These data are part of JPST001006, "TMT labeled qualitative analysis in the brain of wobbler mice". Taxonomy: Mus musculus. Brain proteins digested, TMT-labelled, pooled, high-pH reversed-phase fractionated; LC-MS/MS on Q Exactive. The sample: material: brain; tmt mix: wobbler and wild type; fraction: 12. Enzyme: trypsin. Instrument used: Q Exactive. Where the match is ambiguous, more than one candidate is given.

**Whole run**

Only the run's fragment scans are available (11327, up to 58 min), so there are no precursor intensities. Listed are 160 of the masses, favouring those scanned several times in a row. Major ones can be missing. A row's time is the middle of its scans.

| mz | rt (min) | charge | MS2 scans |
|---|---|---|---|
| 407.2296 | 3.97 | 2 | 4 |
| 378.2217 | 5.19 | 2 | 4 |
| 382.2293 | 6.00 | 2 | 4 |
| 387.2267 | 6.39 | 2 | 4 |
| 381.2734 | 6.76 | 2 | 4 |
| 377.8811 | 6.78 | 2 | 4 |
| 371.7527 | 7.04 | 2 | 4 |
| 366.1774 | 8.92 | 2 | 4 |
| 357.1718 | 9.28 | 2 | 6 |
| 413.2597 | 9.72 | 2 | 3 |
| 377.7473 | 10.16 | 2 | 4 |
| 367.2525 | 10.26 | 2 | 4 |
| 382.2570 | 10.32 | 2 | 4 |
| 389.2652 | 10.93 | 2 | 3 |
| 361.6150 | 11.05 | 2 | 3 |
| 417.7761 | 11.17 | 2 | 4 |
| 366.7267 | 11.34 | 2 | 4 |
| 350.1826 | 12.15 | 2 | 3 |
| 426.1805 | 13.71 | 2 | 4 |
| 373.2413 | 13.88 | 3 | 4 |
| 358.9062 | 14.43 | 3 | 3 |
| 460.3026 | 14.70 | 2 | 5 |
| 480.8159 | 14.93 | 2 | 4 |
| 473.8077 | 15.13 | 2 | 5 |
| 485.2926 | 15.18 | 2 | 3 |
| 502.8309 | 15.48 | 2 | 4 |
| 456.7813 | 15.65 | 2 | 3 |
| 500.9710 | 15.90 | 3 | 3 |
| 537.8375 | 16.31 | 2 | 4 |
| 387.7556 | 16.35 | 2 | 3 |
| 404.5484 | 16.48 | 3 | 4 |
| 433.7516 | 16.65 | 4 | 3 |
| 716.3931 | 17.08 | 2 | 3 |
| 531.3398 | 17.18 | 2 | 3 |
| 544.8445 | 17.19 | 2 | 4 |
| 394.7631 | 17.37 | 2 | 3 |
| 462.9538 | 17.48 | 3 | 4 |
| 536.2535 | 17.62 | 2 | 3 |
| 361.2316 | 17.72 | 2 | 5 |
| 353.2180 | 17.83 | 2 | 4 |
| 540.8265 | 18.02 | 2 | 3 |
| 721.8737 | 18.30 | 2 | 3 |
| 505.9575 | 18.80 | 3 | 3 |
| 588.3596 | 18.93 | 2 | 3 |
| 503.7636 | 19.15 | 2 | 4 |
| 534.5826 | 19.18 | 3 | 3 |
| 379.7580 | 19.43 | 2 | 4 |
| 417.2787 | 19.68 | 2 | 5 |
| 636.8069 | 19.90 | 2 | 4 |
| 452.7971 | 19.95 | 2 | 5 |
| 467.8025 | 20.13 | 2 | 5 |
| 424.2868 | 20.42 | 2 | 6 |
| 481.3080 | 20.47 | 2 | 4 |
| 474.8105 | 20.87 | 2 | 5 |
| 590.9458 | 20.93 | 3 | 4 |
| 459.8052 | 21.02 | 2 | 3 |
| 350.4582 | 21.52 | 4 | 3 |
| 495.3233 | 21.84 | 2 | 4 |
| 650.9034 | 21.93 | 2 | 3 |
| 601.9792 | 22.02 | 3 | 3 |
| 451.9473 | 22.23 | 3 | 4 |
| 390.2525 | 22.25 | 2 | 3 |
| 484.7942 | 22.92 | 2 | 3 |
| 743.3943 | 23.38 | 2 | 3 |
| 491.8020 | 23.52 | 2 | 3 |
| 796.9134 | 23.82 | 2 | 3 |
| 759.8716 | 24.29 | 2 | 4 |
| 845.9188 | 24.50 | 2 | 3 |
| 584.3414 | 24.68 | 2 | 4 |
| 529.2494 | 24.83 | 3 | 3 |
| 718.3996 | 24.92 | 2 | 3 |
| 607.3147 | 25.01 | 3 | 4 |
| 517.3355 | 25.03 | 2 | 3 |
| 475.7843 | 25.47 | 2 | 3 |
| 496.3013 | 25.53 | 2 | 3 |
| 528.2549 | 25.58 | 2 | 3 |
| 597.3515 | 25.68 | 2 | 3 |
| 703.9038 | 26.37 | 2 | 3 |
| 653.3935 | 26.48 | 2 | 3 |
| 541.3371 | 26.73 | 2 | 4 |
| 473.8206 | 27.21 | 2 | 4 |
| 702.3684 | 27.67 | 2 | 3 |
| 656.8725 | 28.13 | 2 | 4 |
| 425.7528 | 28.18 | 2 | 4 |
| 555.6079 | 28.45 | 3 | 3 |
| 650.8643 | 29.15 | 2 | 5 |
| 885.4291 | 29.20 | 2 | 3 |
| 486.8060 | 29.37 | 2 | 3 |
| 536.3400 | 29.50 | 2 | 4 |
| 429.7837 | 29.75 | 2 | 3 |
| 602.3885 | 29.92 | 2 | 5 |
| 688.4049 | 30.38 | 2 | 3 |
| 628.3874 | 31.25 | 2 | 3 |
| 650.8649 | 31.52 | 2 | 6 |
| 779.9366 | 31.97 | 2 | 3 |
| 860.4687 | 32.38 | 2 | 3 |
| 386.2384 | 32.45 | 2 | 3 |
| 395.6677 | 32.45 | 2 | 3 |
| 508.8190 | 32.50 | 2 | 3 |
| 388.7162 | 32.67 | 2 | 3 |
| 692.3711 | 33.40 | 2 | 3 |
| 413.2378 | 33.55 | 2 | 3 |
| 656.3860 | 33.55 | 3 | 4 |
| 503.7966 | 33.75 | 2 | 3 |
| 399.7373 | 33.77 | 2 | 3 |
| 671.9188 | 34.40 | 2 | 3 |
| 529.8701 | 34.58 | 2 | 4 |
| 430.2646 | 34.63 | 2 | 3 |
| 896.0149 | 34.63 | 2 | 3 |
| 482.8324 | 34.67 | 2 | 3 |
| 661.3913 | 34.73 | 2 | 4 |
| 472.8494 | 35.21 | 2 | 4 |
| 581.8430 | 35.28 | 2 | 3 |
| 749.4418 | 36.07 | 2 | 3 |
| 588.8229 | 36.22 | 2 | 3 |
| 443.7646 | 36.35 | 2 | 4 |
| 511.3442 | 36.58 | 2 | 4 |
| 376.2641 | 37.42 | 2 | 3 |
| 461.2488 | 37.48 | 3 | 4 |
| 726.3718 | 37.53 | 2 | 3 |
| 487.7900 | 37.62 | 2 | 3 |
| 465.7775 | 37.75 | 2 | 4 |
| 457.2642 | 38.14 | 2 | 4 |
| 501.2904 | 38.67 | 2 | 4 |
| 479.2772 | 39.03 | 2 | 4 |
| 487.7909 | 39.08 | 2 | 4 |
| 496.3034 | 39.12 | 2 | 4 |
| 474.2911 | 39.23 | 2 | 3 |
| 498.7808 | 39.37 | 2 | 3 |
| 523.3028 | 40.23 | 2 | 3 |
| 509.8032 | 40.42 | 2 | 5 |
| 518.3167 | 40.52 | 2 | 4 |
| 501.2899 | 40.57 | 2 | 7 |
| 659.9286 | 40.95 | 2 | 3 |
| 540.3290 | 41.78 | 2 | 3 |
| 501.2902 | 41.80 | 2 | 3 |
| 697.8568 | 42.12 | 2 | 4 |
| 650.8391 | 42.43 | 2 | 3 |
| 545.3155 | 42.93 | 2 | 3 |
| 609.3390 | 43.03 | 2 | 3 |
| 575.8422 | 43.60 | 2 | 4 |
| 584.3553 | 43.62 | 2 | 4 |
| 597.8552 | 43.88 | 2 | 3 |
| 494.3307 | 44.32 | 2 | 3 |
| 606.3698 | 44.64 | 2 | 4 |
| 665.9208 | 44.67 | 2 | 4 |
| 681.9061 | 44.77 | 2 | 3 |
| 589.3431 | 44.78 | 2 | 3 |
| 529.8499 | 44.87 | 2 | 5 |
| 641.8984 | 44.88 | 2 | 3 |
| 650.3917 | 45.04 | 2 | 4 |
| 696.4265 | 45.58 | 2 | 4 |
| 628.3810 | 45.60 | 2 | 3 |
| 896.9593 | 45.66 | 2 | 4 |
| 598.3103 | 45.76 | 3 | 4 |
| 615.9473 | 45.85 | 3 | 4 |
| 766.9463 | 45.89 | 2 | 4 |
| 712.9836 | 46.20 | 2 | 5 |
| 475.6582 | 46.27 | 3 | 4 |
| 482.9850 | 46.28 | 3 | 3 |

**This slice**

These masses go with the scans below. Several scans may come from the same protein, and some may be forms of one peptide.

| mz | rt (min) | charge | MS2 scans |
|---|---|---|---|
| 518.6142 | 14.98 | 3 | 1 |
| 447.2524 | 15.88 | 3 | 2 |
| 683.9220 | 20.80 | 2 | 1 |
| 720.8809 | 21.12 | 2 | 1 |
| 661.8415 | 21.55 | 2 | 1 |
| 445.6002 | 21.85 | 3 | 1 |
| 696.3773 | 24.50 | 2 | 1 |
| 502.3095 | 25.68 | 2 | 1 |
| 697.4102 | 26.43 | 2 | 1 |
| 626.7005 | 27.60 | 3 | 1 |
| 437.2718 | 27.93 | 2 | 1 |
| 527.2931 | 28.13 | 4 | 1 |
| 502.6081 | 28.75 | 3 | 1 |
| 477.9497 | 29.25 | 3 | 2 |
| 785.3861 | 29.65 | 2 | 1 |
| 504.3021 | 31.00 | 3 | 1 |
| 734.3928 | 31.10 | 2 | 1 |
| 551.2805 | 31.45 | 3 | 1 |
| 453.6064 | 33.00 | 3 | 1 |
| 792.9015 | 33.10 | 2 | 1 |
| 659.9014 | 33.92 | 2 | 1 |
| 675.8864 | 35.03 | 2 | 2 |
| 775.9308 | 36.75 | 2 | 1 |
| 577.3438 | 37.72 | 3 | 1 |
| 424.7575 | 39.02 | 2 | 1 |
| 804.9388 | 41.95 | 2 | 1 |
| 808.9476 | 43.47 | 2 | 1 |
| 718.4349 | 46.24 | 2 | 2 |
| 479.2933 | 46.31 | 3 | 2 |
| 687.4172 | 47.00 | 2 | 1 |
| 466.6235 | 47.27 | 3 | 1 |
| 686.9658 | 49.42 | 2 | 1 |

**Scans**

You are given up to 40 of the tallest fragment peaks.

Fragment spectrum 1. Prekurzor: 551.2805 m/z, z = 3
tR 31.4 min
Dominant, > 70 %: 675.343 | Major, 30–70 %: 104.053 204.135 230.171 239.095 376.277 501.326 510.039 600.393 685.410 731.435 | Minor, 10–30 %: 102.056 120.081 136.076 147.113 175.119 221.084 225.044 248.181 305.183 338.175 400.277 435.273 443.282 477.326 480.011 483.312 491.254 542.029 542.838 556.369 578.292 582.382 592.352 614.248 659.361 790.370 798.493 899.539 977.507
Marked peaks: 175.119: y1+ +R | 491.254: y4+ +STQ | 578.292: y5+ +S | 675.343: y6+ +P | 338.175: y6++ | 790.370: y7+ +D | 400.277: b2+ +[TMT6plex]-AV | 501.326: b3+ +T | 600.393: b4+ +V | 731.435: b5+ +M | 977.507: b7+ +MD | 483.312: b3-H2O+ | 582.382: b4-H2O+ | 104.053: imm(M) | 230.171: whole tag
Peptide matches: {"[TMT6plex]-AVTVMMDPSSTQR": "99%"}

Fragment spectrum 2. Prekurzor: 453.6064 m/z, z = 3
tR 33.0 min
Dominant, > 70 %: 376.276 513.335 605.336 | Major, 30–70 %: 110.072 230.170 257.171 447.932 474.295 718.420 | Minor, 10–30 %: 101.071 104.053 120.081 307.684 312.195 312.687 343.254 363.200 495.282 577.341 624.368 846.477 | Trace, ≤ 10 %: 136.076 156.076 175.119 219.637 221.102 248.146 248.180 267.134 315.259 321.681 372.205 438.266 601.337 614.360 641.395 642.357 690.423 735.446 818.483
Marked peaks: 376.276: y1+ +K[TMT6plex] | 513.335: y2+ +H | 257.171: y2++ | 641.395: y3+ +Q | 343.254: b1+ +[TMT6plex]-L | 474.295: b2+ +M | 605.336: b3+ +M | 718.420: b4+ +L | 846.477: b5+ +Q | 624.368: y3-NH3+ | 312.687: y3-NH3++ | 315.259: a1+ | 577.341: a3+ | 690.423: a4+ | 818.483: a5+ | 447.932: parent-NH3+++ | 101.071: imm(Q) | 104.053: imm(M) | 110.072: imm(H) | 230.170: whole tag
Peptide matches: {"[TMT6plex]-LMMLQHK[TMT6plex]": "99%"}

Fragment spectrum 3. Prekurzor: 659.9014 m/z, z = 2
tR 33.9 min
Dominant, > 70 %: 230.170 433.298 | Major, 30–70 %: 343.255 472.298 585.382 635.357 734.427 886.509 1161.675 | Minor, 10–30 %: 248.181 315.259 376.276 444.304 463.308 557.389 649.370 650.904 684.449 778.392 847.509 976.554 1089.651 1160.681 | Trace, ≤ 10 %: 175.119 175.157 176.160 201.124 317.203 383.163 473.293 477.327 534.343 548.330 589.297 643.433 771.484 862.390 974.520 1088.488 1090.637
Marked peaks: 376.276: y1+ +K[TMT6plex] | 433.298: y2+ +G | 548.330: y3+ +D | 635.357: y4+ +S | 734.427: y5+ +V | 847.509: y6+ +I | 976.554: y7+ +E | 343.255: b1+ +[TMT6plex]-L | 472.298: b2+ +E | 585.382: b3+ +I | 684.449: b4+ +V | 771.484: b5+ +S | 886.509: b6+ +D | 315.259: a1+ | 444.304: a2+ | 557.389: a3+ | 650.904: parent-H2O++ | 230.170: whole tag
Peptide matches: {"[TMT6plex]-LEIVSDGK[TMT6plex]": "99%"}

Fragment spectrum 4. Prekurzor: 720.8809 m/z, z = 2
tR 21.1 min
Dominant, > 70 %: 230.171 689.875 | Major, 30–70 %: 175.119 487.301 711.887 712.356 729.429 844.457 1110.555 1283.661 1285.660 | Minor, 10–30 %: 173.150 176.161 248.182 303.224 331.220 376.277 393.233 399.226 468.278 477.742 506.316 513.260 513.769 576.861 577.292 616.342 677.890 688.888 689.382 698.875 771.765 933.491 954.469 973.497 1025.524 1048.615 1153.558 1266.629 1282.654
Marked peaks: 175.119: y1+ +R | 487.301: y4+ +AQI | 616.342: y5+ +E | 729.429: y6+ +I | 844.457: y7+ +D | 973.497: y8+ +E | 1110.555: y9+ +H | 331.220: b1+ +[TMT6plex]-T | 468.278: b2+ +H | 712.356: b4+ +ED | 954.469: b6+ +IE | 477.742: b6++ | 1025.524: b7+ +A | 513.260: b7++ | 1153.558: b8+ +Q | 577.292: b8++ | 303.224: a1+ | 711.887: parent-H2O++ | 230.171: whole tag
Peptide matches: {"[TMT6plex]-THEDIEAQIR": "99%"}

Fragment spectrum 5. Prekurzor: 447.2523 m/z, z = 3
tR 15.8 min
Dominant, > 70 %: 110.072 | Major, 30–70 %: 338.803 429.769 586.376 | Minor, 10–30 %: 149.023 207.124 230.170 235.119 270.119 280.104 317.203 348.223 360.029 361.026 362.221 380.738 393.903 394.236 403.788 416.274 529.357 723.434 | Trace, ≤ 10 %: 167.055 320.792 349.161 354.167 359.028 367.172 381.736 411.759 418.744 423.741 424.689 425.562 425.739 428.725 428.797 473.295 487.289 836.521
Marked peaks: 270.119: y3+ +HGG | 367.172: y4+ +P | 317.203: b1+ +[TMT6plex]-S | 416.274: b2+ +V | 529.357: b3+ +I | 586.376: b4+ +G | 723.434: b5+ +H | 362.221: b5++ | 836.521: b6+ +L | 487.289: b7++ +H | 349.161: y4-H2O+ | 110.072: imm(H) | 230.170: whole tag
Peptide matches: {"[TMT6plex]-SVIGHLHPHGG": "99%"}

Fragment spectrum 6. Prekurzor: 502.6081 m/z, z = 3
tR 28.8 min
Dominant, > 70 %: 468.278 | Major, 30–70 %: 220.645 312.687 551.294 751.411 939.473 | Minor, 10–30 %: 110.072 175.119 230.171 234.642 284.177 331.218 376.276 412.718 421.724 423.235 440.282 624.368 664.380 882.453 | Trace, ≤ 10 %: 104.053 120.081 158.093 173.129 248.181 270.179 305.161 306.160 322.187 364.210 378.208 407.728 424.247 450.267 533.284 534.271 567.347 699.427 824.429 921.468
Marked peaks: 175.119: y1+ +R | 322.187: y2+ +F | 423.235: y3+ +T | 551.294: y4+ +Q | 664.380: y5+ +I | 751.411: y6+ +S | 882.453: y7+ +M | 939.473: y8+ +G | 331.218: b1+ +[TMT6plex]-T | 468.278: b2+ +H | 234.642: b2++ | 567.347: b3+ +V | 284.177: b3++ | 624.368: b4+ +G | 312.687: b4++ | 378.208: b5++ +M | 421.724: b6++ +S | 158.093: y1-NH3+ | 305.161: y2-NH3+ | 533.284: y4-H2O+ | 534.271: y4-NH3+ | 921.468: y8-H2O+ | 450.267: b2-H2O+ | 824.429: b6-H2O+ | 412.718: b6-H2O++ | 440.282: a2+ | 104.053: imm(M) | 110.072: imm(H) | 120.081: imm(F) | 230.171: whole tag
Peptide matches: {"[TMT6plex]-THVGMSIQTFR": "99%"}

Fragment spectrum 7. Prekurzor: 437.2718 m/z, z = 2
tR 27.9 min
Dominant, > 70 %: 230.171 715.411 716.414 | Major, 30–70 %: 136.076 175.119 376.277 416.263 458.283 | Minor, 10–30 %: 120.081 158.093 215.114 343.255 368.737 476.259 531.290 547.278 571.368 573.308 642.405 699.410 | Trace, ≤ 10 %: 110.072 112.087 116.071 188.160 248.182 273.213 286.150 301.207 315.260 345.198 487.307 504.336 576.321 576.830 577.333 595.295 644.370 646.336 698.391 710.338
Marked peaks: none
Peptide matches: none found

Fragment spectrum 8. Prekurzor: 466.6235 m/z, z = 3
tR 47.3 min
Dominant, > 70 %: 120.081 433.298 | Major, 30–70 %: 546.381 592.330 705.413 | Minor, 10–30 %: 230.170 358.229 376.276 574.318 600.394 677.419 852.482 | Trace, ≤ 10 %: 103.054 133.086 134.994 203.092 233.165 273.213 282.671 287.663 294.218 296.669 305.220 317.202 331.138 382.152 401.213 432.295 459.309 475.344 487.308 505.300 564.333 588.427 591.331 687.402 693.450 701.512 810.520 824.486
Marked peaks: 376.276: y1+ +K[TMT6plex] | 433.298: y2+ +G | 546.381: y3+ +L | 693.450: y4+ +F | 358.229: b1+ +[TMT6plex]-Q | 505.300: b2+ +F | 592.330: b3+ +S | 705.413: b4+ +L | 852.482: b5+ +F | 574.318: b3-H2O+ | 687.402: b4-H2O+ | 564.333: a3+ | 677.419: a4+ | 824.486: a5+ | 120.081: imm(F) | 230.170: whole tag
Peptide matches: {"[TMT6plex]-QFSLFLGK[TMT6plex]": "99%"}

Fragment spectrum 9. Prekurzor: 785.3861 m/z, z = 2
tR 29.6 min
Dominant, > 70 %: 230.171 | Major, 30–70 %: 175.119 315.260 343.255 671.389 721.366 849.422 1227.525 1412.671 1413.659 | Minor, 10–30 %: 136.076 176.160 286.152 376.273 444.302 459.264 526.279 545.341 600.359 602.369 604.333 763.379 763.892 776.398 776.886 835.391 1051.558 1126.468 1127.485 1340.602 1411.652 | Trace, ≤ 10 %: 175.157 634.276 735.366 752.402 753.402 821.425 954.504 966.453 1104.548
Marked peaks: 175.119: y1+ +R | 721.366: y6+ | 835.391: y7+ +N | 966.453: y8+ +M | 1126.468: y9+ +C[Carbamidomethyl] | 1227.525: y10+ +T | 343.255: b1+ +[TMT6plex]-I | 444.302: b2+ +T | 604.333: b3+ +C[Carbamidomethyl] | 735.366: b4+ +M | 849.422: b5+ +N | 1104.548: b8+ +PSA | 286.152: y2-NH3+ | 315.260: a1+ | 821.425: a5+ | 776.398: parent-H2O++ | 776.886: parent-NH3++ | 136.076: imm(Y) | 230.171: whole tag
Peptide matches: {"[TMT6plex]-ITC[Carbamidomethyl]MNPSAYQR": "99%"}

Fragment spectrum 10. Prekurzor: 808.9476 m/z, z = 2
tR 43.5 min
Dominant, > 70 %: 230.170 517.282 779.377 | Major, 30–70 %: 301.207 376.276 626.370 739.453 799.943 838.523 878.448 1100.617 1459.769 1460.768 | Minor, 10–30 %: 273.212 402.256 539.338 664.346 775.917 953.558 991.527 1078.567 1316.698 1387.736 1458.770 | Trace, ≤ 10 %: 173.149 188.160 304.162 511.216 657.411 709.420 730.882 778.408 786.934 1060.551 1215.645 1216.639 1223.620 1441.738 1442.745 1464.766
Marked peaks: 376.276: y1+ +K[TMT6plex] | 539.338: y2+ +Y | 626.370: y3+ +S | 739.453: y4+ +L | 838.523: y5+ +V | 953.558: y6+ +D | 1100.617: y7+ +F | 1215.645: y8+ +D | 1316.698: y9+ +T | 301.207: b1+ +[TMT6plex]-A | 402.256: b2+ +T | 517.282: b3+ +D | 664.346: b4+ +F | 779.377: b5+ +D | 878.448: b6+ +V | 991.527: b7+ +L | 1078.567: b8+ +S | 1060.551: b8-H2O+ | 1223.620: b9-H2O+ | 273.212: a1+ | 799.943: parent-H2O++ | 230.170: whole tag | 1216.639: y8+ M+1
Peptide matches: {"[TMT6plex]-ATDFDVLSYK[TMT6plex]": "99%"}

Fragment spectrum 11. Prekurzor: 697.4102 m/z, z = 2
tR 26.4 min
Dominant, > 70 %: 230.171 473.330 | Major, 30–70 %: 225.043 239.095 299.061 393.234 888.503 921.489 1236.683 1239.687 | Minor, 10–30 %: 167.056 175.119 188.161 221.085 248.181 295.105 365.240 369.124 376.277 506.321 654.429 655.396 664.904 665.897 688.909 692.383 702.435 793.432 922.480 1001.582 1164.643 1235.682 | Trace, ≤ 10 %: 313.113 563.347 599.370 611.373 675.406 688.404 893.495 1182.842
Marked peaks: 376.277: y1+ +K[TMT6plex] | 473.330: y2+ +P | 702.435: y4+ +TQ | 888.503: y6+ +GE | 1001.582: y7+ +L | 393.234: b1+ +[TMT6plex]-Y | 506.321: b2+ +L | 563.347: b3+ +G | 692.383: b4+ +E | 793.432: b5+ +T | 921.489: b6+ +Q | 365.240: a1+ | 893.495: a6+ | 688.404: parent-H2O++ | 688.909: parent-NH3++ | 230.171: whole tag
Peptide matches: {"[TMT6plex]-YLGETQPK[TMT6plex]": "99%"}

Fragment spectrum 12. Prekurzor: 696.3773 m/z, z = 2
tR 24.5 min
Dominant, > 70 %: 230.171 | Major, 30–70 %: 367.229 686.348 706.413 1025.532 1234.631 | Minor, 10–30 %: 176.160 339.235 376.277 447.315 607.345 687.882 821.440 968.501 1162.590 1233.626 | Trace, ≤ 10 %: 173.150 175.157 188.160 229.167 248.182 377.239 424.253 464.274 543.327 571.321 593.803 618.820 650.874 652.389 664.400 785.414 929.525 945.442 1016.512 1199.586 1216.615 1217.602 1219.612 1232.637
Marked peaks: 376.277: y1+ +K[TMT6plex] | 447.315: y2+ +A | 607.345: y3+ +C[Carbamidomethyl] | 706.413: y4+ +V | 821.440: y5+ +D | 968.501: y6+ +F | 1025.532: y7+ +G | 367.229: b1+ +[TMT6plex]-H | 424.253: b2+ +G | 571.321: b3+ +F | 686.348: b4+ +D | 785.414: b5+ +V | 945.442: b6+ +C[Carbamidomethyl] | 339.235: a1+ | 543.327: a3+ | 230.171: whole tag
Peptide matches: {"[TMT6plex]-HGFDVC[Carbamidomethyl]AK[TMT6plex]": "99%"}

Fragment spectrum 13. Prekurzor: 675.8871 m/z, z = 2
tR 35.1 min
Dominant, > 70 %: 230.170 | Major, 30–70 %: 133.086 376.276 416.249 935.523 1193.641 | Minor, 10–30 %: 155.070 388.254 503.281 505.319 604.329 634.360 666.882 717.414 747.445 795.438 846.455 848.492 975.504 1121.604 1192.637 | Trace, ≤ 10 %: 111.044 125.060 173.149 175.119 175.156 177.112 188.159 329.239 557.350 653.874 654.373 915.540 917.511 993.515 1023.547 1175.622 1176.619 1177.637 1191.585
Marked peaks: 376.276: y1+ +K[TMT6plex] | 505.319: y2+ +E | 634.360: y3+ +E | 747.445: y4+ +L | 848.492: y5+ +T | 935.523: y6+ +S | 416.249: b1+ +[TMT6plex]-W | 503.281: b2+ +S | 604.329: b3+ +T | 717.414: b4+ +L | 846.455: b5+ +E | 975.504: b6+ +E | 917.511: y6-H2O+ | 388.254: a1+ | 666.882: parent-H2O++ | 230.170: whole tag
Peptide matches: {"[TMT6plex]-WSTLEEK[TMT6plex]": "99%"}

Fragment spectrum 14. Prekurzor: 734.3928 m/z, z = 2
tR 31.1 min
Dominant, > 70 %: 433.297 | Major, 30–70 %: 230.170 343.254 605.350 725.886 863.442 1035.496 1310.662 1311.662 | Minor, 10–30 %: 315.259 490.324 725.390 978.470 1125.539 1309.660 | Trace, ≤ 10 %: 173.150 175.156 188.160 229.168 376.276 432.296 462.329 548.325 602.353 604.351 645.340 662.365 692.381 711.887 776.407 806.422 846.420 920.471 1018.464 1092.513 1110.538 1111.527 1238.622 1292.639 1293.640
Marked peaks: 376.276: y1+ +K[TMT6plex] | 433.297: y2+ +G | 548.325: y3+ +D | 662.365: y4+ +N | 776.407: y5+ +N | 863.442: y6+ +S | 978.470: y7+ +D | 1125.539: y8+ +F | 343.254: b1+ +[TMT6plex]-L | 490.324: b2+ +F | 605.350: b3+ +D | 692.381: b4+ +S | 806.422: b5+ +N | 920.471: b6+ +N | 1035.496: b7+ +D | 1092.513: b8+ +G | 645.340: y4-NH3+ | 846.420: y6-NH3+ | 1018.464: b7-NH3+ | 315.259: a1+ | 462.329: a2+ | 725.390: parent-H2O++ | 725.886: parent-NH3++ | 230.170: whole tag
Peptide matches: {"[TMT6plex]-LFDSNNDGK[TMT6plex]": "99%"}

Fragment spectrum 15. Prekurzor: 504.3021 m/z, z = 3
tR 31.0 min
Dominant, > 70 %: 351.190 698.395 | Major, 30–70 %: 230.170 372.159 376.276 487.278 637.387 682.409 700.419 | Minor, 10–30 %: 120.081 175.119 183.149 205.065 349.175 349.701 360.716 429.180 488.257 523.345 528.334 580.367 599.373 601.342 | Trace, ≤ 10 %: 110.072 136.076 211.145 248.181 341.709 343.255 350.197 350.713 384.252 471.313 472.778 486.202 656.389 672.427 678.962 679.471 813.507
Marked peaks: 175.119: y1+ +R | 488.257: y4+ +NQA | 601.342: y5+ +I | 698.395: y6+ +P | 349.701: y6++ | 343.255: b1+ +[TMT6plex]-I | 471.313: b2+ +Q | 528.334: b3+ +G | 599.373: b4+ +A | 700.419: b5+ +T | 813.507: b6+ +I | 682.409: b5-H2O+ | 672.427: a5+ | 230.170: whole tag
Peptide matches: {"[TMT6plex]-IQGATIPINQAR": "99%"}

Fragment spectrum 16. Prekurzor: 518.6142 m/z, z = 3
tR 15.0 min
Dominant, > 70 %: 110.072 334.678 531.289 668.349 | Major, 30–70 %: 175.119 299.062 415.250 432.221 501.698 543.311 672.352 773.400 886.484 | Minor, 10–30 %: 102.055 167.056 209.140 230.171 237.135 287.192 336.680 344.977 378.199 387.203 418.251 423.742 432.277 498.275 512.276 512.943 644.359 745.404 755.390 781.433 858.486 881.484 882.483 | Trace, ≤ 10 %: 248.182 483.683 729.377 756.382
Marked peaks: 175.119: y1+ +R | 432.221: y3+ +QE | 531.289: y4+ +V | 668.349: y5+ +H | 334.678: y5++ | 781.433: y6+ +L | 882.483: y7+ +T | 287.192: b1+ +[TMT6plex]-G | 415.250: b2+ +Q | 543.311: b3+ +Q | 672.352: b4+ +E | 773.400: b5+ +T | 886.484: b6+ +L | 512.276: b7++ +H | 755.390: b5-H2O+ | 644.359: a4+ | 745.404: a5+ | 858.486: a6+ | 512.943: parent-NH3+++ | 209.140: internal HV-CO | 237.135: internal HV | 102.055: imm(E) | 110.072: imm(H) | 230.171: whole tag
Peptide matches: {"[TMT6plex]-GQQETLHVQER": "99%"}

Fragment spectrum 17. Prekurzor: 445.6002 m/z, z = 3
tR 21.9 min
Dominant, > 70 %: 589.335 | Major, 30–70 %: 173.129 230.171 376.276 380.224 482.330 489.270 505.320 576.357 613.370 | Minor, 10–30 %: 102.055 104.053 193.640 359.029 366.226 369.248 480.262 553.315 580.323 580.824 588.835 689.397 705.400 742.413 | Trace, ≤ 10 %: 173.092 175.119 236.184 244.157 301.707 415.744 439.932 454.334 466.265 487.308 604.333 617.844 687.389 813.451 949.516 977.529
Marked peaks: 376.276: y1+ +K[TMT6plex] | 505.320: y2+ +E | 576.357: y3+ +A | 705.400: y4+ +E | 949.516: y6+ +LM | 193.640: b1++ +[TMT6plex]-R | 380.224: b4++ +LME | 415.744: b5++ +A | 480.262: b6++ +E | 487.308: y2-H2O+ | 244.157: y2-H2O++ | 687.389: y4-H2O+ | 466.265: y6-H2O++ | 482.330: b2-NH3+ | 613.370: b3-NH3+ | 742.413: b4-NH3+ | 813.451: b5-NH3+ | 102.055: imm(E) | 104.053: imm(M) | 230.171: whole tag
Peptide matches: {"[TMT6plex]-RLMEAEK[TMT6plex]": "99%"}

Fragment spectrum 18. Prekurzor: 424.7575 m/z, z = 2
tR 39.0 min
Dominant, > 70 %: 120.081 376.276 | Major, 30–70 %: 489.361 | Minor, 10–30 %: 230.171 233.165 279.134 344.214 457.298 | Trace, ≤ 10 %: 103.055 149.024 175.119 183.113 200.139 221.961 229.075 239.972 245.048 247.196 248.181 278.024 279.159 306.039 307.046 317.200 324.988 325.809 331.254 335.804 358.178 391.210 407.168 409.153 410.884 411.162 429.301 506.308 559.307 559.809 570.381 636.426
Marked peaks: none
Peptide matches: no peptide assigned

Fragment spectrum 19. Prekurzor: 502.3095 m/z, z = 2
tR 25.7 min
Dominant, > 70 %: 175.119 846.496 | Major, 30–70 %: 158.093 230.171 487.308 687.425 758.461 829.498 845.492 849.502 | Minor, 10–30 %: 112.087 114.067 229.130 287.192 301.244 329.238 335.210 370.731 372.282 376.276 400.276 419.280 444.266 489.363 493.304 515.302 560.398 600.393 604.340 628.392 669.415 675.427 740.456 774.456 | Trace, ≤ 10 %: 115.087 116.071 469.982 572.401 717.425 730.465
Marked peaks: 175.119: y1+ +R | 604.340: y6+ | 717.425: y7+ +L | 287.192: b1+ +[TMT6plex]-G | 400.276: b2+ +L | 487.308: b3+ +S | 600.393: b4+ +L | 687.425: b5+ +S | 758.461: b6+ +A | 829.498: b7+ +A | 158.093: y1-NH3+ | 229.130: y2-NH3+ | 669.415: b5-H2O+ | 740.456: b6-H2O+ | 372.282: a2+ | 572.401: a4+ | 730.465: a6+ | 493.304: parent-H2O++ | 112.087: imm(R-NH3) | 230.171: whole tag
Peptide matches: {"[TMT6plex]-GLSLSAAR": "99%"}

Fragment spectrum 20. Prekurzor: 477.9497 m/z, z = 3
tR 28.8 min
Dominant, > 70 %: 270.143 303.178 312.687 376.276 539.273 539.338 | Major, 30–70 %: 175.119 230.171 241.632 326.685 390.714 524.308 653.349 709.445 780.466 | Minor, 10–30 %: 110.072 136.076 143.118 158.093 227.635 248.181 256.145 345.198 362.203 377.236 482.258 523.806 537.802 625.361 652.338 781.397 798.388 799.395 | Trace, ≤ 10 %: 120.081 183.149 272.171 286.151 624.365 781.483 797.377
Marked peaks: none
Peptide matches: no peptide assigned

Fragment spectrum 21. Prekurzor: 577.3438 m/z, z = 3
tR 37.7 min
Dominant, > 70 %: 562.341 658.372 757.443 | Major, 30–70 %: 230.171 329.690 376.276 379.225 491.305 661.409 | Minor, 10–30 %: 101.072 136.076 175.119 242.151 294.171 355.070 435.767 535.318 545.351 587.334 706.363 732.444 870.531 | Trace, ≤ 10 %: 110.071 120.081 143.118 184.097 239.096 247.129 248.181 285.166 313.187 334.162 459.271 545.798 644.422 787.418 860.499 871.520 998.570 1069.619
Marked peaks: 376.276: y1+ +K[TMT6plex] | 491.305: y2+ +D | 562.341: y3+ +A | 661.409: y4+ +V | 732.444: y5+ +A | 860.499: y6+ +Q | 459.271: b2+ +[TMT6plex]-QT | 587.334: b3+ +Q | 658.372: b4+ +A | 757.443: b5+ +V | 870.531: b6+ +L | 998.570: b7+ +Q | 1069.619: b8+ +A | 242.151: internal LQ | 313.187: internal LQA | 101.072: imm(Q) | 230.171: whole tag
Peptide matches: {"[TMT6plex]-QTQAVLQAVADK[TMT6plex]": "99%"}

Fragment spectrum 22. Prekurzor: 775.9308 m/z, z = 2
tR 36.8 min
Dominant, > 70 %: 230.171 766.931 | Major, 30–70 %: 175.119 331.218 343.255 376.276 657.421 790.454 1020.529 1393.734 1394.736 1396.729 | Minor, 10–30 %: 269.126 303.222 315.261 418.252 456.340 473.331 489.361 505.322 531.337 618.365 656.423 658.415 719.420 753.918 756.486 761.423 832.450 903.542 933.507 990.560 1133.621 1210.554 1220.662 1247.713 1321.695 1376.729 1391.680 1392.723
Marked peaks: 175.119: y1+ +R | 761.423: y7+ | 832.450: y8+ +A | 933.507: y9+ +T | 1020.529: y10+ +S | 1133.621: y11+ +L | 1220.662: y12+ +S | 331.218: b1+ +[TMT6plex]-T | 418.252: b2+ +S | 531.337: b3+ +L | 618.365: b4+ +S | 719.420: b5+ +T | 790.454: b6+ +A | 903.542: b7+ +L | 990.560: b8+ +S | 1247.713: b11+ +SGL | 1376.729: b12+ +E | 303.222: a1+ | 766.931: parent-H2O++ | 230.171: whole tag
Peptide matches: {"[TMT6plex]-TSLSTALSSGLER": "99%"}

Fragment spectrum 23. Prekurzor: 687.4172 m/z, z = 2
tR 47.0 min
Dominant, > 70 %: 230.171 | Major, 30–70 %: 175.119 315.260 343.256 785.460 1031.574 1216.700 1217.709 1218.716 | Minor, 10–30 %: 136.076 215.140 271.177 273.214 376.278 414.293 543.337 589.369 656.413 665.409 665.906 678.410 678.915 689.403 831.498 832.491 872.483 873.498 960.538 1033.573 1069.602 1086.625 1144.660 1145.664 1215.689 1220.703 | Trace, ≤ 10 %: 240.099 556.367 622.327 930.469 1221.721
Marked peaks: 175.119: y1+ +R | 589.369: y5+ | 831.498: y7+ +LE | 960.538: y8+ +E | 1031.574: y9+ +A | 343.256: b1+ +[TMT6plex]-I | 414.293: b2+ +A | 543.337: b3+ +E | 656.413: b4+ +L | 785.460: b5+ +E | 872.483: b6+ +S | 1086.625: b8+ +LT | 271.177: y2-NH3+ | 315.260: a1+ | 678.410: parent-H2O++ | 215.140: internal LT | 230.171: whole tag | 678.915: parent-H2O++ M+1
Peptide matches: {"[TMT6plex]-IAELESLTLR": "99%"}

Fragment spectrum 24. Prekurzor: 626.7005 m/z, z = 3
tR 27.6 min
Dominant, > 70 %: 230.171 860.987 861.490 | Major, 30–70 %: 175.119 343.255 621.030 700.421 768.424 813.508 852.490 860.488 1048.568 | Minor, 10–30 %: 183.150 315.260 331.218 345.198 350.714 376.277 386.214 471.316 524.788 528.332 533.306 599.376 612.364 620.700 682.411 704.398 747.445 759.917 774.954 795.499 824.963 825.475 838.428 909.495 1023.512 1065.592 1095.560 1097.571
Against scan 15, the neutral mass is about 367.20 Da heavier. The peaks in common include that scan's b1+, b2+, b3+, b4+, b5+, b6+ and y1+. Shifted by that mass, divided by the ion's charge: that scan's y6+ to 1065.592 (y9+ here), y6++ to 533.306 (y9++ here).
Marked peaks: 175.119: y1+ +R | 386.214: y3+ +PN | 1065.592: y9+ | 533.306: y9++ | 704.398: y13++ | 768.424: y14++ +Q | 343.255: b1+ +[TMT6plex]-I | 471.316: b2+ +Q | 528.332: b3+ +G | 599.376: b4+ +A | 700.421: b5+ +T | 813.508: b6+ +I | 852.490: b14++ | 838.428: y7-NH3+ | 1048.568: y9-NH3+ | 524.788: y9-NH3++ | 759.917: y14-NH3++ | 682.411: b5-H2O+ | 795.499: b6-H2O+ | 315.260: a1+ | 620.700: parent-H2O+++ | 621.030: parent-NH3+++ | 230.171: whole tag
Peptide matches: {"[TMT6plex]-IQGATIPINQARPNR": "99%"}

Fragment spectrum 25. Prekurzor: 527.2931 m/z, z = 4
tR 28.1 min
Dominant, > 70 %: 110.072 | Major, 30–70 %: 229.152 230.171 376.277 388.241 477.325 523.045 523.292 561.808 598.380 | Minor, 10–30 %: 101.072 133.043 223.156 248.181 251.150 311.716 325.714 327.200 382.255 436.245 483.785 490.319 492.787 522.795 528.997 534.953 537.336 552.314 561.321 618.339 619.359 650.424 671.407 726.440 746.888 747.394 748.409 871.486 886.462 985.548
Marked peaks: 376.277: y1+ +K[TMT6plex] | 477.325: y2+ +T | 671.407: y4+ +GH | 871.486: y6+ +AE | 436.245: y6++ | 492.787: y7++ +I | 561.321: y8++ +H | 388.241: b2+ +[TMT6plex]-AS | 598.380: b4+ +PL | 726.440: b5+ +Q | 886.462: b6+ +C[Carbamidomethyl] | 985.548: b7+ +V | 561.808: b8++ +H | 618.339: b9++ +I | 746.888: b12++ +AEG | 327.200: y4-H2O++ | 483.785: y7-H2O++ | 552.314: y8-H2O++ | 522.795: parent-H2O++++ | 523.045: parent-NH3++++ | 223.156: internal HI-CO | 251.150: internal HI | 101.072: imm(Q) | 110.072: imm(H) | 133.043: imm(C(cam)) | 230.171: whole tag | 523.292: parent-NH3++++ M+1 | 747.394: b12++ M+1
Peptide matches: {"[TMT6plex]-ASPLQC[Carbamidomethyl]VHIAEGHTK[TMT6plex]": "99%"}

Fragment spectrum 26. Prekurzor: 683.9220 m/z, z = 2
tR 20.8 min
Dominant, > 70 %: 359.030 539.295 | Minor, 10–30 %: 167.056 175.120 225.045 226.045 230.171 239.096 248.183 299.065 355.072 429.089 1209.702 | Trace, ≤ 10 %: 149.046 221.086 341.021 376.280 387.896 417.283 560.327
Marked peaks: none
Peptide matches: unknown

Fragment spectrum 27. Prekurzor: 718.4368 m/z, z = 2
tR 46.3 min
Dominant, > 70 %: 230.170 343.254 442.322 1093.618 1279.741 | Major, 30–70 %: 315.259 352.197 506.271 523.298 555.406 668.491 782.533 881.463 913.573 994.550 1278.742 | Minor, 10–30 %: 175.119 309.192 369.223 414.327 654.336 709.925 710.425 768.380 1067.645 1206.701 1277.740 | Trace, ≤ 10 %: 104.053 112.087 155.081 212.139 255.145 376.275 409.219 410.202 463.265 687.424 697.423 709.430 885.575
Marked peaks: 175.119: y1+ +R | 369.223: y3+ +PP | 523.298: y5+ +PG | 654.336: y6+ +M | 768.380: y7+ +N | 881.463: y8+ +L | 994.550: y9+ +L | 1093.618: y10+ +V | 343.254: b1+ +[TMT6plex]-L | 442.322: b2+ +V | 555.406: b3+ +L | 668.491: b4+ +L | 782.533: b5+ +N | 913.573: b6+ +M | 1067.645: b8+ +PG | 255.145: y2-NH3+ | 352.197: y3-NH3+ | 409.219: y4-NH3+ | 506.271: y5-NH3+ | 315.259: a1+ | 414.327: a2+ | 885.575: a6+ | 709.430: parent-H2O++ | 709.925: parent-NH3++ | 155.081: internal PG | 104.053: imm(M) | 112.087: imm(R-NH3) | 230.170: whole tag | 710.425: parent-NH3++ M+1
Peptide matches: {"[TMT6plex]-LVLLNMPGPPR": "99%"}

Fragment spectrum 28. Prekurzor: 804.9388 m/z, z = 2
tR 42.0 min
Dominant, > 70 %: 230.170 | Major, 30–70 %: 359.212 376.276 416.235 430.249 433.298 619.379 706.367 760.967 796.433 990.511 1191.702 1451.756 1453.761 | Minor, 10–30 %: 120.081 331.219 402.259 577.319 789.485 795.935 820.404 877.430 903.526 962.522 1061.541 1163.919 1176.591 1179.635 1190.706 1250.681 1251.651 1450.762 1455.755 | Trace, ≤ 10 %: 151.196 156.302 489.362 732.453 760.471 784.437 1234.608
Marked peaks: 376.276: y1+ +K[TMT6plex] | 433.298: y2+ +G | 619.379: y3+ +W | 732.453: y4+ +L | 789.485: y5+ +G | 903.526: y6+ +N | 1179.635: y8+ +FE | 1250.681: y9+ +A | 359.212: b1+ +[TMT6plex]-E | 430.249: b2+ +A | 577.319: b3+ +F | 706.367: b4+ +E | 820.404: b5+ +N | 877.430: b6+ +G | 990.511: b7+ +L | 1176.591: b8+ +W | 331.219: a1+ | 402.259: a2+ | 962.522: a7+ | 795.935: parent-H2O++ | 796.433: parent-NH3++ | 120.081: imm(F) | 230.170: whole tag
Peptide matches: {"[TMT6plex]-EAFENGLWGK[TMT6plex]": "99%"}

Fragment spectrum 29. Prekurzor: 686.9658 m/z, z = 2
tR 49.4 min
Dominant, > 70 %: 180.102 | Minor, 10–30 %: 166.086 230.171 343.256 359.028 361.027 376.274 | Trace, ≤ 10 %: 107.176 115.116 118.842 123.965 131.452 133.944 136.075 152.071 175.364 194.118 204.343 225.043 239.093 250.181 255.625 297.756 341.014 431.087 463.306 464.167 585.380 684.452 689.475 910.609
Marked peaks: 376.274: y1+ +K[TMT6plex] | 463.306: y2+ +S | 689.475: y4+ +LI | 343.256: b1+ +[TMT6plex]-L | 585.380: b3+ +LE | 684.452: b4+ +V | 910.609: b6+ +LI | 230.171: whole tag
Peptide matches: {"[TMT6plex]-LLEVLISK[TMT6plex]": "98%"}

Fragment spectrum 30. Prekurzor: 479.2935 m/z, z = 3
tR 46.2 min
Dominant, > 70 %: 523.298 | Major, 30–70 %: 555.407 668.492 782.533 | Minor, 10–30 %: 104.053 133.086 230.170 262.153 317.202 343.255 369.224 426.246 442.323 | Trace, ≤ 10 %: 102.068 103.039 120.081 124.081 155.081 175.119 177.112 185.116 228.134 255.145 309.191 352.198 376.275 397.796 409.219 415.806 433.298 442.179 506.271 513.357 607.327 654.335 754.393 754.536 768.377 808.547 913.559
The same neutral mass as scan 27, at another charge and at about the same time. The peaks in common include that scan's b3+, b4+, b5+, y1+, y3+, y5+, y6+ and y7+.
Marked peaks: 175.119: y1+ +R | 369.224: y3+ +PP | 185.116: y3++ | 426.246: y4+ +G | 523.298: y5+ +P | 262.153: y5++ | 654.335: y6+ +M | 768.377: y7+ +N | 343.255: b1+ +[TMT6plex]-L | 442.323: b2+ +V | 555.407: b3+ +L | 668.492: b4+ +L | 782.533: b5+ +N | 255.145: y2-NH3+ | 352.198: y3-NH3+ | 409.219: y4-NH3+ | 506.271: y5-NH3+ | 754.536: a5+ | 155.081: internal PG | 228.134: internal LN | 104.053: imm(M) | 230.170: whole tag
Peptide matches: {"[TMT6plex]-LVLLNMPGPPR": "99%"}

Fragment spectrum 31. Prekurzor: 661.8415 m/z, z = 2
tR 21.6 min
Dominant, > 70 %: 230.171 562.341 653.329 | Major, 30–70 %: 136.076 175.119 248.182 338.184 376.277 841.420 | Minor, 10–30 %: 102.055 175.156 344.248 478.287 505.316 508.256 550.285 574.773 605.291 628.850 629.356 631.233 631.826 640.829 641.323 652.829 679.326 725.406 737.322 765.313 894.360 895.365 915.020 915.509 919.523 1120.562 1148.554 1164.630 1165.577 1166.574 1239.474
Marked peaks: 175.119: y1+ +R | 550.285: y4+ +MMI | 679.326: y5+ +E | 1148.554: b7+ | 1120.562: a7+ | 652.829: parent-H2O++ | 653.329: parent-NH3++ | 102.055: imm(E) | 230.171: whole tag
Peptide matches: {"[TMT6plex]-REEEMMIR": "90%"}

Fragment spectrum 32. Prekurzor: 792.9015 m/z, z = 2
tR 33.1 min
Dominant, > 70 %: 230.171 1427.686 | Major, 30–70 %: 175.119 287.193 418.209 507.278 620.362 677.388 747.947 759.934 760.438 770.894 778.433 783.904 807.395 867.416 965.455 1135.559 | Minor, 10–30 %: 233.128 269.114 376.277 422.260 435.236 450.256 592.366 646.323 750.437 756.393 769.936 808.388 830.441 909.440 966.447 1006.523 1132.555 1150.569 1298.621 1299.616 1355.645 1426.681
Marked peaks: 175.119: y1+ +R | 435.236: y3+ +PY | 965.455: y9+ | 1135.559: y11+ +GI | 1298.621: y12+ +Y | 287.193: b1+ +[TMT6plex]-G | 450.256: b2+ +Y | 507.278: b3+ +G | 620.362: b4+ +I | 677.388: b5+ +G | 778.433: b6+ +T | 1006.523: b8+ +PM | 1150.569: b10+ +GS | 418.209: y3-NH3+ | 422.260: a2+ | 592.366: a4+ | 750.437: a6+ | 783.904: parent-H2O++ | 230.171: whole tag | 1299.616: y12+ M+1
Peptide matches: {"[TMT6plex]-GYGIGTPMGSPYR": "99%"}

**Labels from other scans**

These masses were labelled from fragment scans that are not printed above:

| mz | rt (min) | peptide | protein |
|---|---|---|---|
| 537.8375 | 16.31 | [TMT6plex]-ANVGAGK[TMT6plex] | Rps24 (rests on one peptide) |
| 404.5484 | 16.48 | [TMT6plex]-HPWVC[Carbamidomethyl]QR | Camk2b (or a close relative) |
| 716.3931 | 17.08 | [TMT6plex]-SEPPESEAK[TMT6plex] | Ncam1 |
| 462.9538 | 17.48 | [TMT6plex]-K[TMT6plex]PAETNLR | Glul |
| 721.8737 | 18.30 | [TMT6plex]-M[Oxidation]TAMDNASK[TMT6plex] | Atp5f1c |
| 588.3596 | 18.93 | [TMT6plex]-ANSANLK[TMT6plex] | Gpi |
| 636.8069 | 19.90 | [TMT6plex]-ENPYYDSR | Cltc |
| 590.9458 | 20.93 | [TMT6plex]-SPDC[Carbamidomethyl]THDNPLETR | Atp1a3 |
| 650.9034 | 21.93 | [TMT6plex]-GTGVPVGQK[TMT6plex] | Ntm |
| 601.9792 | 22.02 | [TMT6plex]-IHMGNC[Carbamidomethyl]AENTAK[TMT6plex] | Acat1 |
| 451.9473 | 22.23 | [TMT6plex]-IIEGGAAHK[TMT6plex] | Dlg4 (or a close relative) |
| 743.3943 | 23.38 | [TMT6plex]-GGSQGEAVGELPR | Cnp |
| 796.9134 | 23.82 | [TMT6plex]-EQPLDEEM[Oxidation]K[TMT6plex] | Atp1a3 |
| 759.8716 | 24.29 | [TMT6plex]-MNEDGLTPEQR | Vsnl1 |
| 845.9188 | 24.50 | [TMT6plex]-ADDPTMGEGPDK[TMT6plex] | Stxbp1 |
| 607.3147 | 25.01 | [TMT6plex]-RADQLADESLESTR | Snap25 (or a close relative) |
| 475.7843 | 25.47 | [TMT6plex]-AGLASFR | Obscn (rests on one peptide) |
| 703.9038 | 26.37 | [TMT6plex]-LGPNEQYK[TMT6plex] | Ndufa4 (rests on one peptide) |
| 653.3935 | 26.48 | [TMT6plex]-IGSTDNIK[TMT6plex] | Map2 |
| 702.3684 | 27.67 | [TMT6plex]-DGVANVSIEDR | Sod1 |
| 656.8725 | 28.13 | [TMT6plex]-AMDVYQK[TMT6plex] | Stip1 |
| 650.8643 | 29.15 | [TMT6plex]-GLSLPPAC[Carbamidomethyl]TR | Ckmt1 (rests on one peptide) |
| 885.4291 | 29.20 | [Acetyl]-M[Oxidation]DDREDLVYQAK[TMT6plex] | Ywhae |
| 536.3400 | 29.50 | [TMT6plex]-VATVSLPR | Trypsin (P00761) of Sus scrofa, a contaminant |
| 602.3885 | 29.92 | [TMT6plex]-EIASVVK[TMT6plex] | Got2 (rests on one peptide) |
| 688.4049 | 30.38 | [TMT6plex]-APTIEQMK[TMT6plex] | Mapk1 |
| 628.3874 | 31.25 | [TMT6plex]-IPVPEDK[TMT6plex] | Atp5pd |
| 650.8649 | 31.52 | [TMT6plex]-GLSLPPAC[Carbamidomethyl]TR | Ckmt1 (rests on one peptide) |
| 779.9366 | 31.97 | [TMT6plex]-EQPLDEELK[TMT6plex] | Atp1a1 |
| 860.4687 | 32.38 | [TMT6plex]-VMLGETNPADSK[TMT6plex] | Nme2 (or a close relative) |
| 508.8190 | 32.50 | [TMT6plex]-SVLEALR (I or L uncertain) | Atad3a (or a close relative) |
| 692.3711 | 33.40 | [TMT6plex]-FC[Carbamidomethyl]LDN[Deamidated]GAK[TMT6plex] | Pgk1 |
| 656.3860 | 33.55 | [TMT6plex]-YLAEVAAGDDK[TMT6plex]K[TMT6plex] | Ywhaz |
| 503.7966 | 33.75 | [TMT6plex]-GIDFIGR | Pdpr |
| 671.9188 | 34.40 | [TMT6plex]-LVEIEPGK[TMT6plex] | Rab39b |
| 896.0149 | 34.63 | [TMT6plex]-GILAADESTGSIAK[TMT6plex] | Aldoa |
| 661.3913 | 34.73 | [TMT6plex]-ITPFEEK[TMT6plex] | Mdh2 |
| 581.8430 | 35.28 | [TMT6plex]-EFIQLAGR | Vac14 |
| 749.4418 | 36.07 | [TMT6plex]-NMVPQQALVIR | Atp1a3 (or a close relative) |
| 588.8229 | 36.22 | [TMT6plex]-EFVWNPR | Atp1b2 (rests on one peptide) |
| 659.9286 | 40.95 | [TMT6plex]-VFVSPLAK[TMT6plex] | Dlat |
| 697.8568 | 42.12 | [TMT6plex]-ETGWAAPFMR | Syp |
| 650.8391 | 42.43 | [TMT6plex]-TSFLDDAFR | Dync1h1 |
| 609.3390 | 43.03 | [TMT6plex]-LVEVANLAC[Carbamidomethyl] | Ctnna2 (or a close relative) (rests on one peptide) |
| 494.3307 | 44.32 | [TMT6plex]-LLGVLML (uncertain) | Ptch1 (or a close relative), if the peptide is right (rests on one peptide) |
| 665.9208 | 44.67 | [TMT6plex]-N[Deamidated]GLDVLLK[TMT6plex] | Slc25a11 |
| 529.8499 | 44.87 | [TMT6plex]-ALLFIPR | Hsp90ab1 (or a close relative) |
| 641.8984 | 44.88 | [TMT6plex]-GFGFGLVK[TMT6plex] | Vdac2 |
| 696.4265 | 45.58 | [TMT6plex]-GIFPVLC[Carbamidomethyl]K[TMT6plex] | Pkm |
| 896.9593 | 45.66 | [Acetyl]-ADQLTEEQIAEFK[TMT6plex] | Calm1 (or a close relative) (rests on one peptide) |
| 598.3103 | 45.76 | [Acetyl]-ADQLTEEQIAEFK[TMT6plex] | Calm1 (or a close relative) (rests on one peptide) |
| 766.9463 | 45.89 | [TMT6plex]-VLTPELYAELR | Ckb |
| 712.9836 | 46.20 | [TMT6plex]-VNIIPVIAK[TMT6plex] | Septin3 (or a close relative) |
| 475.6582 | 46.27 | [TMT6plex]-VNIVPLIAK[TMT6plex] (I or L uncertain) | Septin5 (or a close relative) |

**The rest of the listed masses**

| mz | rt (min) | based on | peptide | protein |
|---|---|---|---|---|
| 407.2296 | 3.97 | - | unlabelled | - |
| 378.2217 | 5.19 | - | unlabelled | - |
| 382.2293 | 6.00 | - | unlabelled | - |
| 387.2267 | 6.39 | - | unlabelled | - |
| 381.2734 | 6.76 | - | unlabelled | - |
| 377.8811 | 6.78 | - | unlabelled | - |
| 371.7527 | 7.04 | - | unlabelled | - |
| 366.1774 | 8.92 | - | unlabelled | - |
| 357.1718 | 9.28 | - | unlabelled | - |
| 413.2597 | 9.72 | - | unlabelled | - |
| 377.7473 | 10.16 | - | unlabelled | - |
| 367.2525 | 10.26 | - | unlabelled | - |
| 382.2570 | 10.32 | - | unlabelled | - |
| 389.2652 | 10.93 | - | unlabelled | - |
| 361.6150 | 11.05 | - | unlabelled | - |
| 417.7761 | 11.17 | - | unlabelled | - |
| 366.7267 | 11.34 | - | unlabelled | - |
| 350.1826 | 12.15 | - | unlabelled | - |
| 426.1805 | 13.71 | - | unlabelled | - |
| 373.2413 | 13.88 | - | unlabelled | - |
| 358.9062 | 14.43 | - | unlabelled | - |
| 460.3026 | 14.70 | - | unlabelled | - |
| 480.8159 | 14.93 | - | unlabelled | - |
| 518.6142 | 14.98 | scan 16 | [TMT6plex]-GQQETLHVQER | Slc25a23 |
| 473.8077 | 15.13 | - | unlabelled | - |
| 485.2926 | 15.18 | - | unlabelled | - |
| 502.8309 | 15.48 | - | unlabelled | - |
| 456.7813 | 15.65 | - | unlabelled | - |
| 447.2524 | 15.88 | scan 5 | [TMT6plex]-SVIGHLHPHGG | Idh3b |
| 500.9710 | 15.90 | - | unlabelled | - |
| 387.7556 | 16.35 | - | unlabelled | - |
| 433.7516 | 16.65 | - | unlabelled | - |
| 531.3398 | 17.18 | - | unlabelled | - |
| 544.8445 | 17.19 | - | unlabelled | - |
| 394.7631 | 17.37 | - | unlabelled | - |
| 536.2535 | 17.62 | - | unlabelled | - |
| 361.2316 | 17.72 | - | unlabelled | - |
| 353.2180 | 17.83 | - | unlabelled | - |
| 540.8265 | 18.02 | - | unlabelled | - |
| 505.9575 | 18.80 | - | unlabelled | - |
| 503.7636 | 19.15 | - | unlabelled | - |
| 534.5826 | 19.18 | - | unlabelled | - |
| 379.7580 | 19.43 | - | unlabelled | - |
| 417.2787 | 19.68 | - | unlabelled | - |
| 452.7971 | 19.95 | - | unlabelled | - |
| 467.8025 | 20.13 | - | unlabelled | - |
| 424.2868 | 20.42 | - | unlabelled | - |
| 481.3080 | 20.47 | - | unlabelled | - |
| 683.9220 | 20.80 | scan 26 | unlabelled | - |
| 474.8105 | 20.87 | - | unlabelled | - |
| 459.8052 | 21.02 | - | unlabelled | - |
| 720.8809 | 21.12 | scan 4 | [TMT6plex]-THEDIEAQIR | Sf3b1 |
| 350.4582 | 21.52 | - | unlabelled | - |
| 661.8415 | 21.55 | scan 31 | [TMT6plex]-REEEMMIR | Sfpq |
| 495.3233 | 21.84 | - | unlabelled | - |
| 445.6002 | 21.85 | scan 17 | [TMT6plex]-RLMEAEK[TMT6plex] | Slc12a5 |
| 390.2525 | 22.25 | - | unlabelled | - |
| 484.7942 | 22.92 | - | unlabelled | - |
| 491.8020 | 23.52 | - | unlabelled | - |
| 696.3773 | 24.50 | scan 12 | [TMT6plex]-HGFDVC[Carbamidomethyl]AK[TMT6plex] | Slc12a5 |
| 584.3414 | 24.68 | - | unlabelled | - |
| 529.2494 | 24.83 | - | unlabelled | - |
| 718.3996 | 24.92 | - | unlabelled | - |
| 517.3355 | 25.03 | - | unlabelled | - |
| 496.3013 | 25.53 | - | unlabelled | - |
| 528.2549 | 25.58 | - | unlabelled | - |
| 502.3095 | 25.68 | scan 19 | [TMT6plex]-GLSLSAAR | Slc12a5 (or a close relative) |
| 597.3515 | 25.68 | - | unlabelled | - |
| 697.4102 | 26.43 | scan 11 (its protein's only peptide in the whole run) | [TMT6plex]-YLGETQPK[TMT6plex] | Samhd1 (rests on one peptide) |
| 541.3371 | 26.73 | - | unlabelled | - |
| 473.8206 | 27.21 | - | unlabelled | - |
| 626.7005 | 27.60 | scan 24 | [TMT6plex]-IQGATIPINQARPNR | Aldh1l1 |
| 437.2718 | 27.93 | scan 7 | unlabelled | - |
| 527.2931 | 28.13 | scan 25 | [TMT6plex]-ASPLQC[Carbamidomethyl]VHIAEGHTK[TMT6plex] | Kif21a |
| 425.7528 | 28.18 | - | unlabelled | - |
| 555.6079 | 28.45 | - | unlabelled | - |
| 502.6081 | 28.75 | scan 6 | [TMT6plex]-THVGMSIQTFR | Aldh1l1 |
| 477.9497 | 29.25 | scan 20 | unlabelled | - |
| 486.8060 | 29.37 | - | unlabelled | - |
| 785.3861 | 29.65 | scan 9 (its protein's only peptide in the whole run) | [TMT6plex]-ITC[Carbamidomethyl]MNPSAYQR | Vcan (rests on one peptide) |
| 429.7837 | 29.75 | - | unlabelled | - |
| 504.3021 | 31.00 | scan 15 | [TMT6plex]-IQGATIPINQAR | Aldh1l1 |
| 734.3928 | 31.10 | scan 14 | [TMT6plex]-LFDSNNDGK[TMT6plex] | Calb1 |
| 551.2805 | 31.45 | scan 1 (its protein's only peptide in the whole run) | [TMT6plex]-AVTVMMDPSSTQR | Xpo5 (rests on one peptide) |
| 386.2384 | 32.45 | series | probably an ethoxylated polymer, one of a series 44.026 Da apart in neutral mass | - |
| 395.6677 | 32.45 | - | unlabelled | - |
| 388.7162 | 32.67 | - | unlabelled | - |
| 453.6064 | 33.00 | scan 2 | [TMT6plex]-LMMLQHK[TMT6plex] | Kif21a |
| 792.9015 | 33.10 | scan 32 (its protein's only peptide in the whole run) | [TMT6plex]-GYGIGTPMGSPYR | Grik3 (rests on one peptide) |
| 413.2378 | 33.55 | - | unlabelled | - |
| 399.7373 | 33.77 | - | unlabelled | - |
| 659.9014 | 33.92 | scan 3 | [TMT6plex]-LEIVSDGK[TMT6plex] | a variant or close relative of Gria2 |
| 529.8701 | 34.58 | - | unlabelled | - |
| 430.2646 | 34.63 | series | probably an ethoxylated polymer, one of a series 44.026 Da apart in neutral mass | - |
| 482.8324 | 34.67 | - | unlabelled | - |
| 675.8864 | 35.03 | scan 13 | [TMT6plex]-WSTLEEK[TMT6plex] | Gria2 |
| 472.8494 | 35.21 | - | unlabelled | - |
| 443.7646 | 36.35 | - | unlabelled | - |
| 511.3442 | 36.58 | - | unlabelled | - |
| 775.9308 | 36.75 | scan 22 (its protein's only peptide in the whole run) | [TMT6plex]-TSLSTALSSGLER | Rab11fip5 (rests on one peptide) |
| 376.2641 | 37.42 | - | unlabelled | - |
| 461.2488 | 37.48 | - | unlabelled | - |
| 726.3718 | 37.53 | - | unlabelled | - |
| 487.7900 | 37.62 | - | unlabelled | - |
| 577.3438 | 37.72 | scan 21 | [TMT6plex]-QTQAVLQAVADK[TMT6plex] | Akap12 |
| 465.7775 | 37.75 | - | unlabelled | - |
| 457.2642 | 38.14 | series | probably an ethoxylated polymer, one of a series 44.026 Da apart in neutral mass | - |
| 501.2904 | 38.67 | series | probably an ethoxylated polymer, one of a series 44.026 Da apart in neutral mass | - |
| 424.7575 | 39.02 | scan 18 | unlabelled | - |
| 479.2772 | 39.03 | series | probably an ethoxylated polymer, one of a series 44.026 Da apart in neutral mass | - |
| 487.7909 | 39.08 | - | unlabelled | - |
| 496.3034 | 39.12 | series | probably an ethoxylated polymer, one of a series 44.026 Da apart in neutral mass | - |
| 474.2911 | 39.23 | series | probably an ethoxylated polymer, one of a series 44.026 Da apart in neutral mass | - |
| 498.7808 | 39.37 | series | probably an ethoxylated polymer, one of a series 44.026 Da apart in neutral mass | - |
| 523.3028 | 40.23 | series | probably an ethoxylated polymer, one of a series 44.026 Da apart in neutral mass | - |
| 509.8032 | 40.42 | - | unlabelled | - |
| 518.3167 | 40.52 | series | probably an ethoxylated polymer, one of a series 44.026 Da apart in neutral mass | - |
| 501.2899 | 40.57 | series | probably an ethoxylated polymer, one of a series 44.026 Da apart in neutral mass | - |
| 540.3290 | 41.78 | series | probably an ethoxylated polymer, one of a series 44.026 Da apart in neutral mass | - |
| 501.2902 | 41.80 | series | probably an ethoxylated polymer, one of a series 44.026 Da apart in neutral mass | - |
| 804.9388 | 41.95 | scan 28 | [TMT6plex]-EAFENGLWGK[TMT6plex] | Aldh1l1 |
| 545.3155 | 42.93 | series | probably an ethoxylated polymer, one of a series 44.026 Da apart in neutral mass | - |
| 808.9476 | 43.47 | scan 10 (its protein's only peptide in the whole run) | [TMT6plex]-ATDFDVLSYK[TMT6plex] | Sacm1l (rests on one peptide) |
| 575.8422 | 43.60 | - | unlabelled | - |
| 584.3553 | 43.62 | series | probably an ethoxylated polymer, one of a series 44.026 Da apart in neutral mass | - |
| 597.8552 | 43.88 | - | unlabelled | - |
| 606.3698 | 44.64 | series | probably an ethoxylated polymer, one of a series 44.026 Da apart in neutral mass | - |
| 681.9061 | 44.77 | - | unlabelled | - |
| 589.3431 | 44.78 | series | probably an ethoxylated polymer, one of a series 44.026 Da apart in neutral mass | - |
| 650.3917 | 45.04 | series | probably an ethoxylated polymer, one of a series 44.026 Da apart in neutral mass | - |
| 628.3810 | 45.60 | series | probably an ethoxylated polymer, one of a series 44.026 Da apart in neutral mass | - |
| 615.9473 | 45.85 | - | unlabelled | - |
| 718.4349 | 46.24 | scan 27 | [TMT6plex]-LVLLNMPGPPR | Slc12a5 (or a close relative) |
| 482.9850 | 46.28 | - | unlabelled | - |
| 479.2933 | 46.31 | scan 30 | [TMT6plex]-LVLLNMPGPPR | Slc12a5 (or a close relative) |
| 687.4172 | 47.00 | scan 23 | [TMT6plex]-IAELESLTLR | Erc2 |
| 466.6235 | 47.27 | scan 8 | [TMT6plex]-QFSLFLGK[TMT6plex] | Gstm5 |
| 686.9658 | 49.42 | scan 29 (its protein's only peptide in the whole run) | [TMT6plex]-LLEVLISK[TMT6plex] | Fam13b (or a close relative) (rests on one peptide) |

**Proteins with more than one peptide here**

- Scans 2 and 25: 2 peptides of Kinesin-like protein KIF21A (Kif21a, Q9QXL2). These scans cover residues 684-690 and 1332-1346 of its 1672 residues.
- Scans 3 and 13: 2 peptides of Glutamate receptor 2 (Gria2, P23819) or of its close relatives.
- Scans 6, 15, 24 and 28: 4 peptides of Cytosolic 10-formyltetrahydrofolate dehydrogenase (Aldh1l1, Q8R0Y6). These scans cover residues 470-479, 521-531 and 540-554 of its 902 residues.
- Scans 12, 17, 19, 27 and 30: 4 peptides of Solute carrier family 12 member 5 (Slc12a5, Q91V14). These scans cover residues 320-327, 670-677, 754-760 and 1091-1101 of its 1138 residues. 2 of the peptides could also come from a close relative.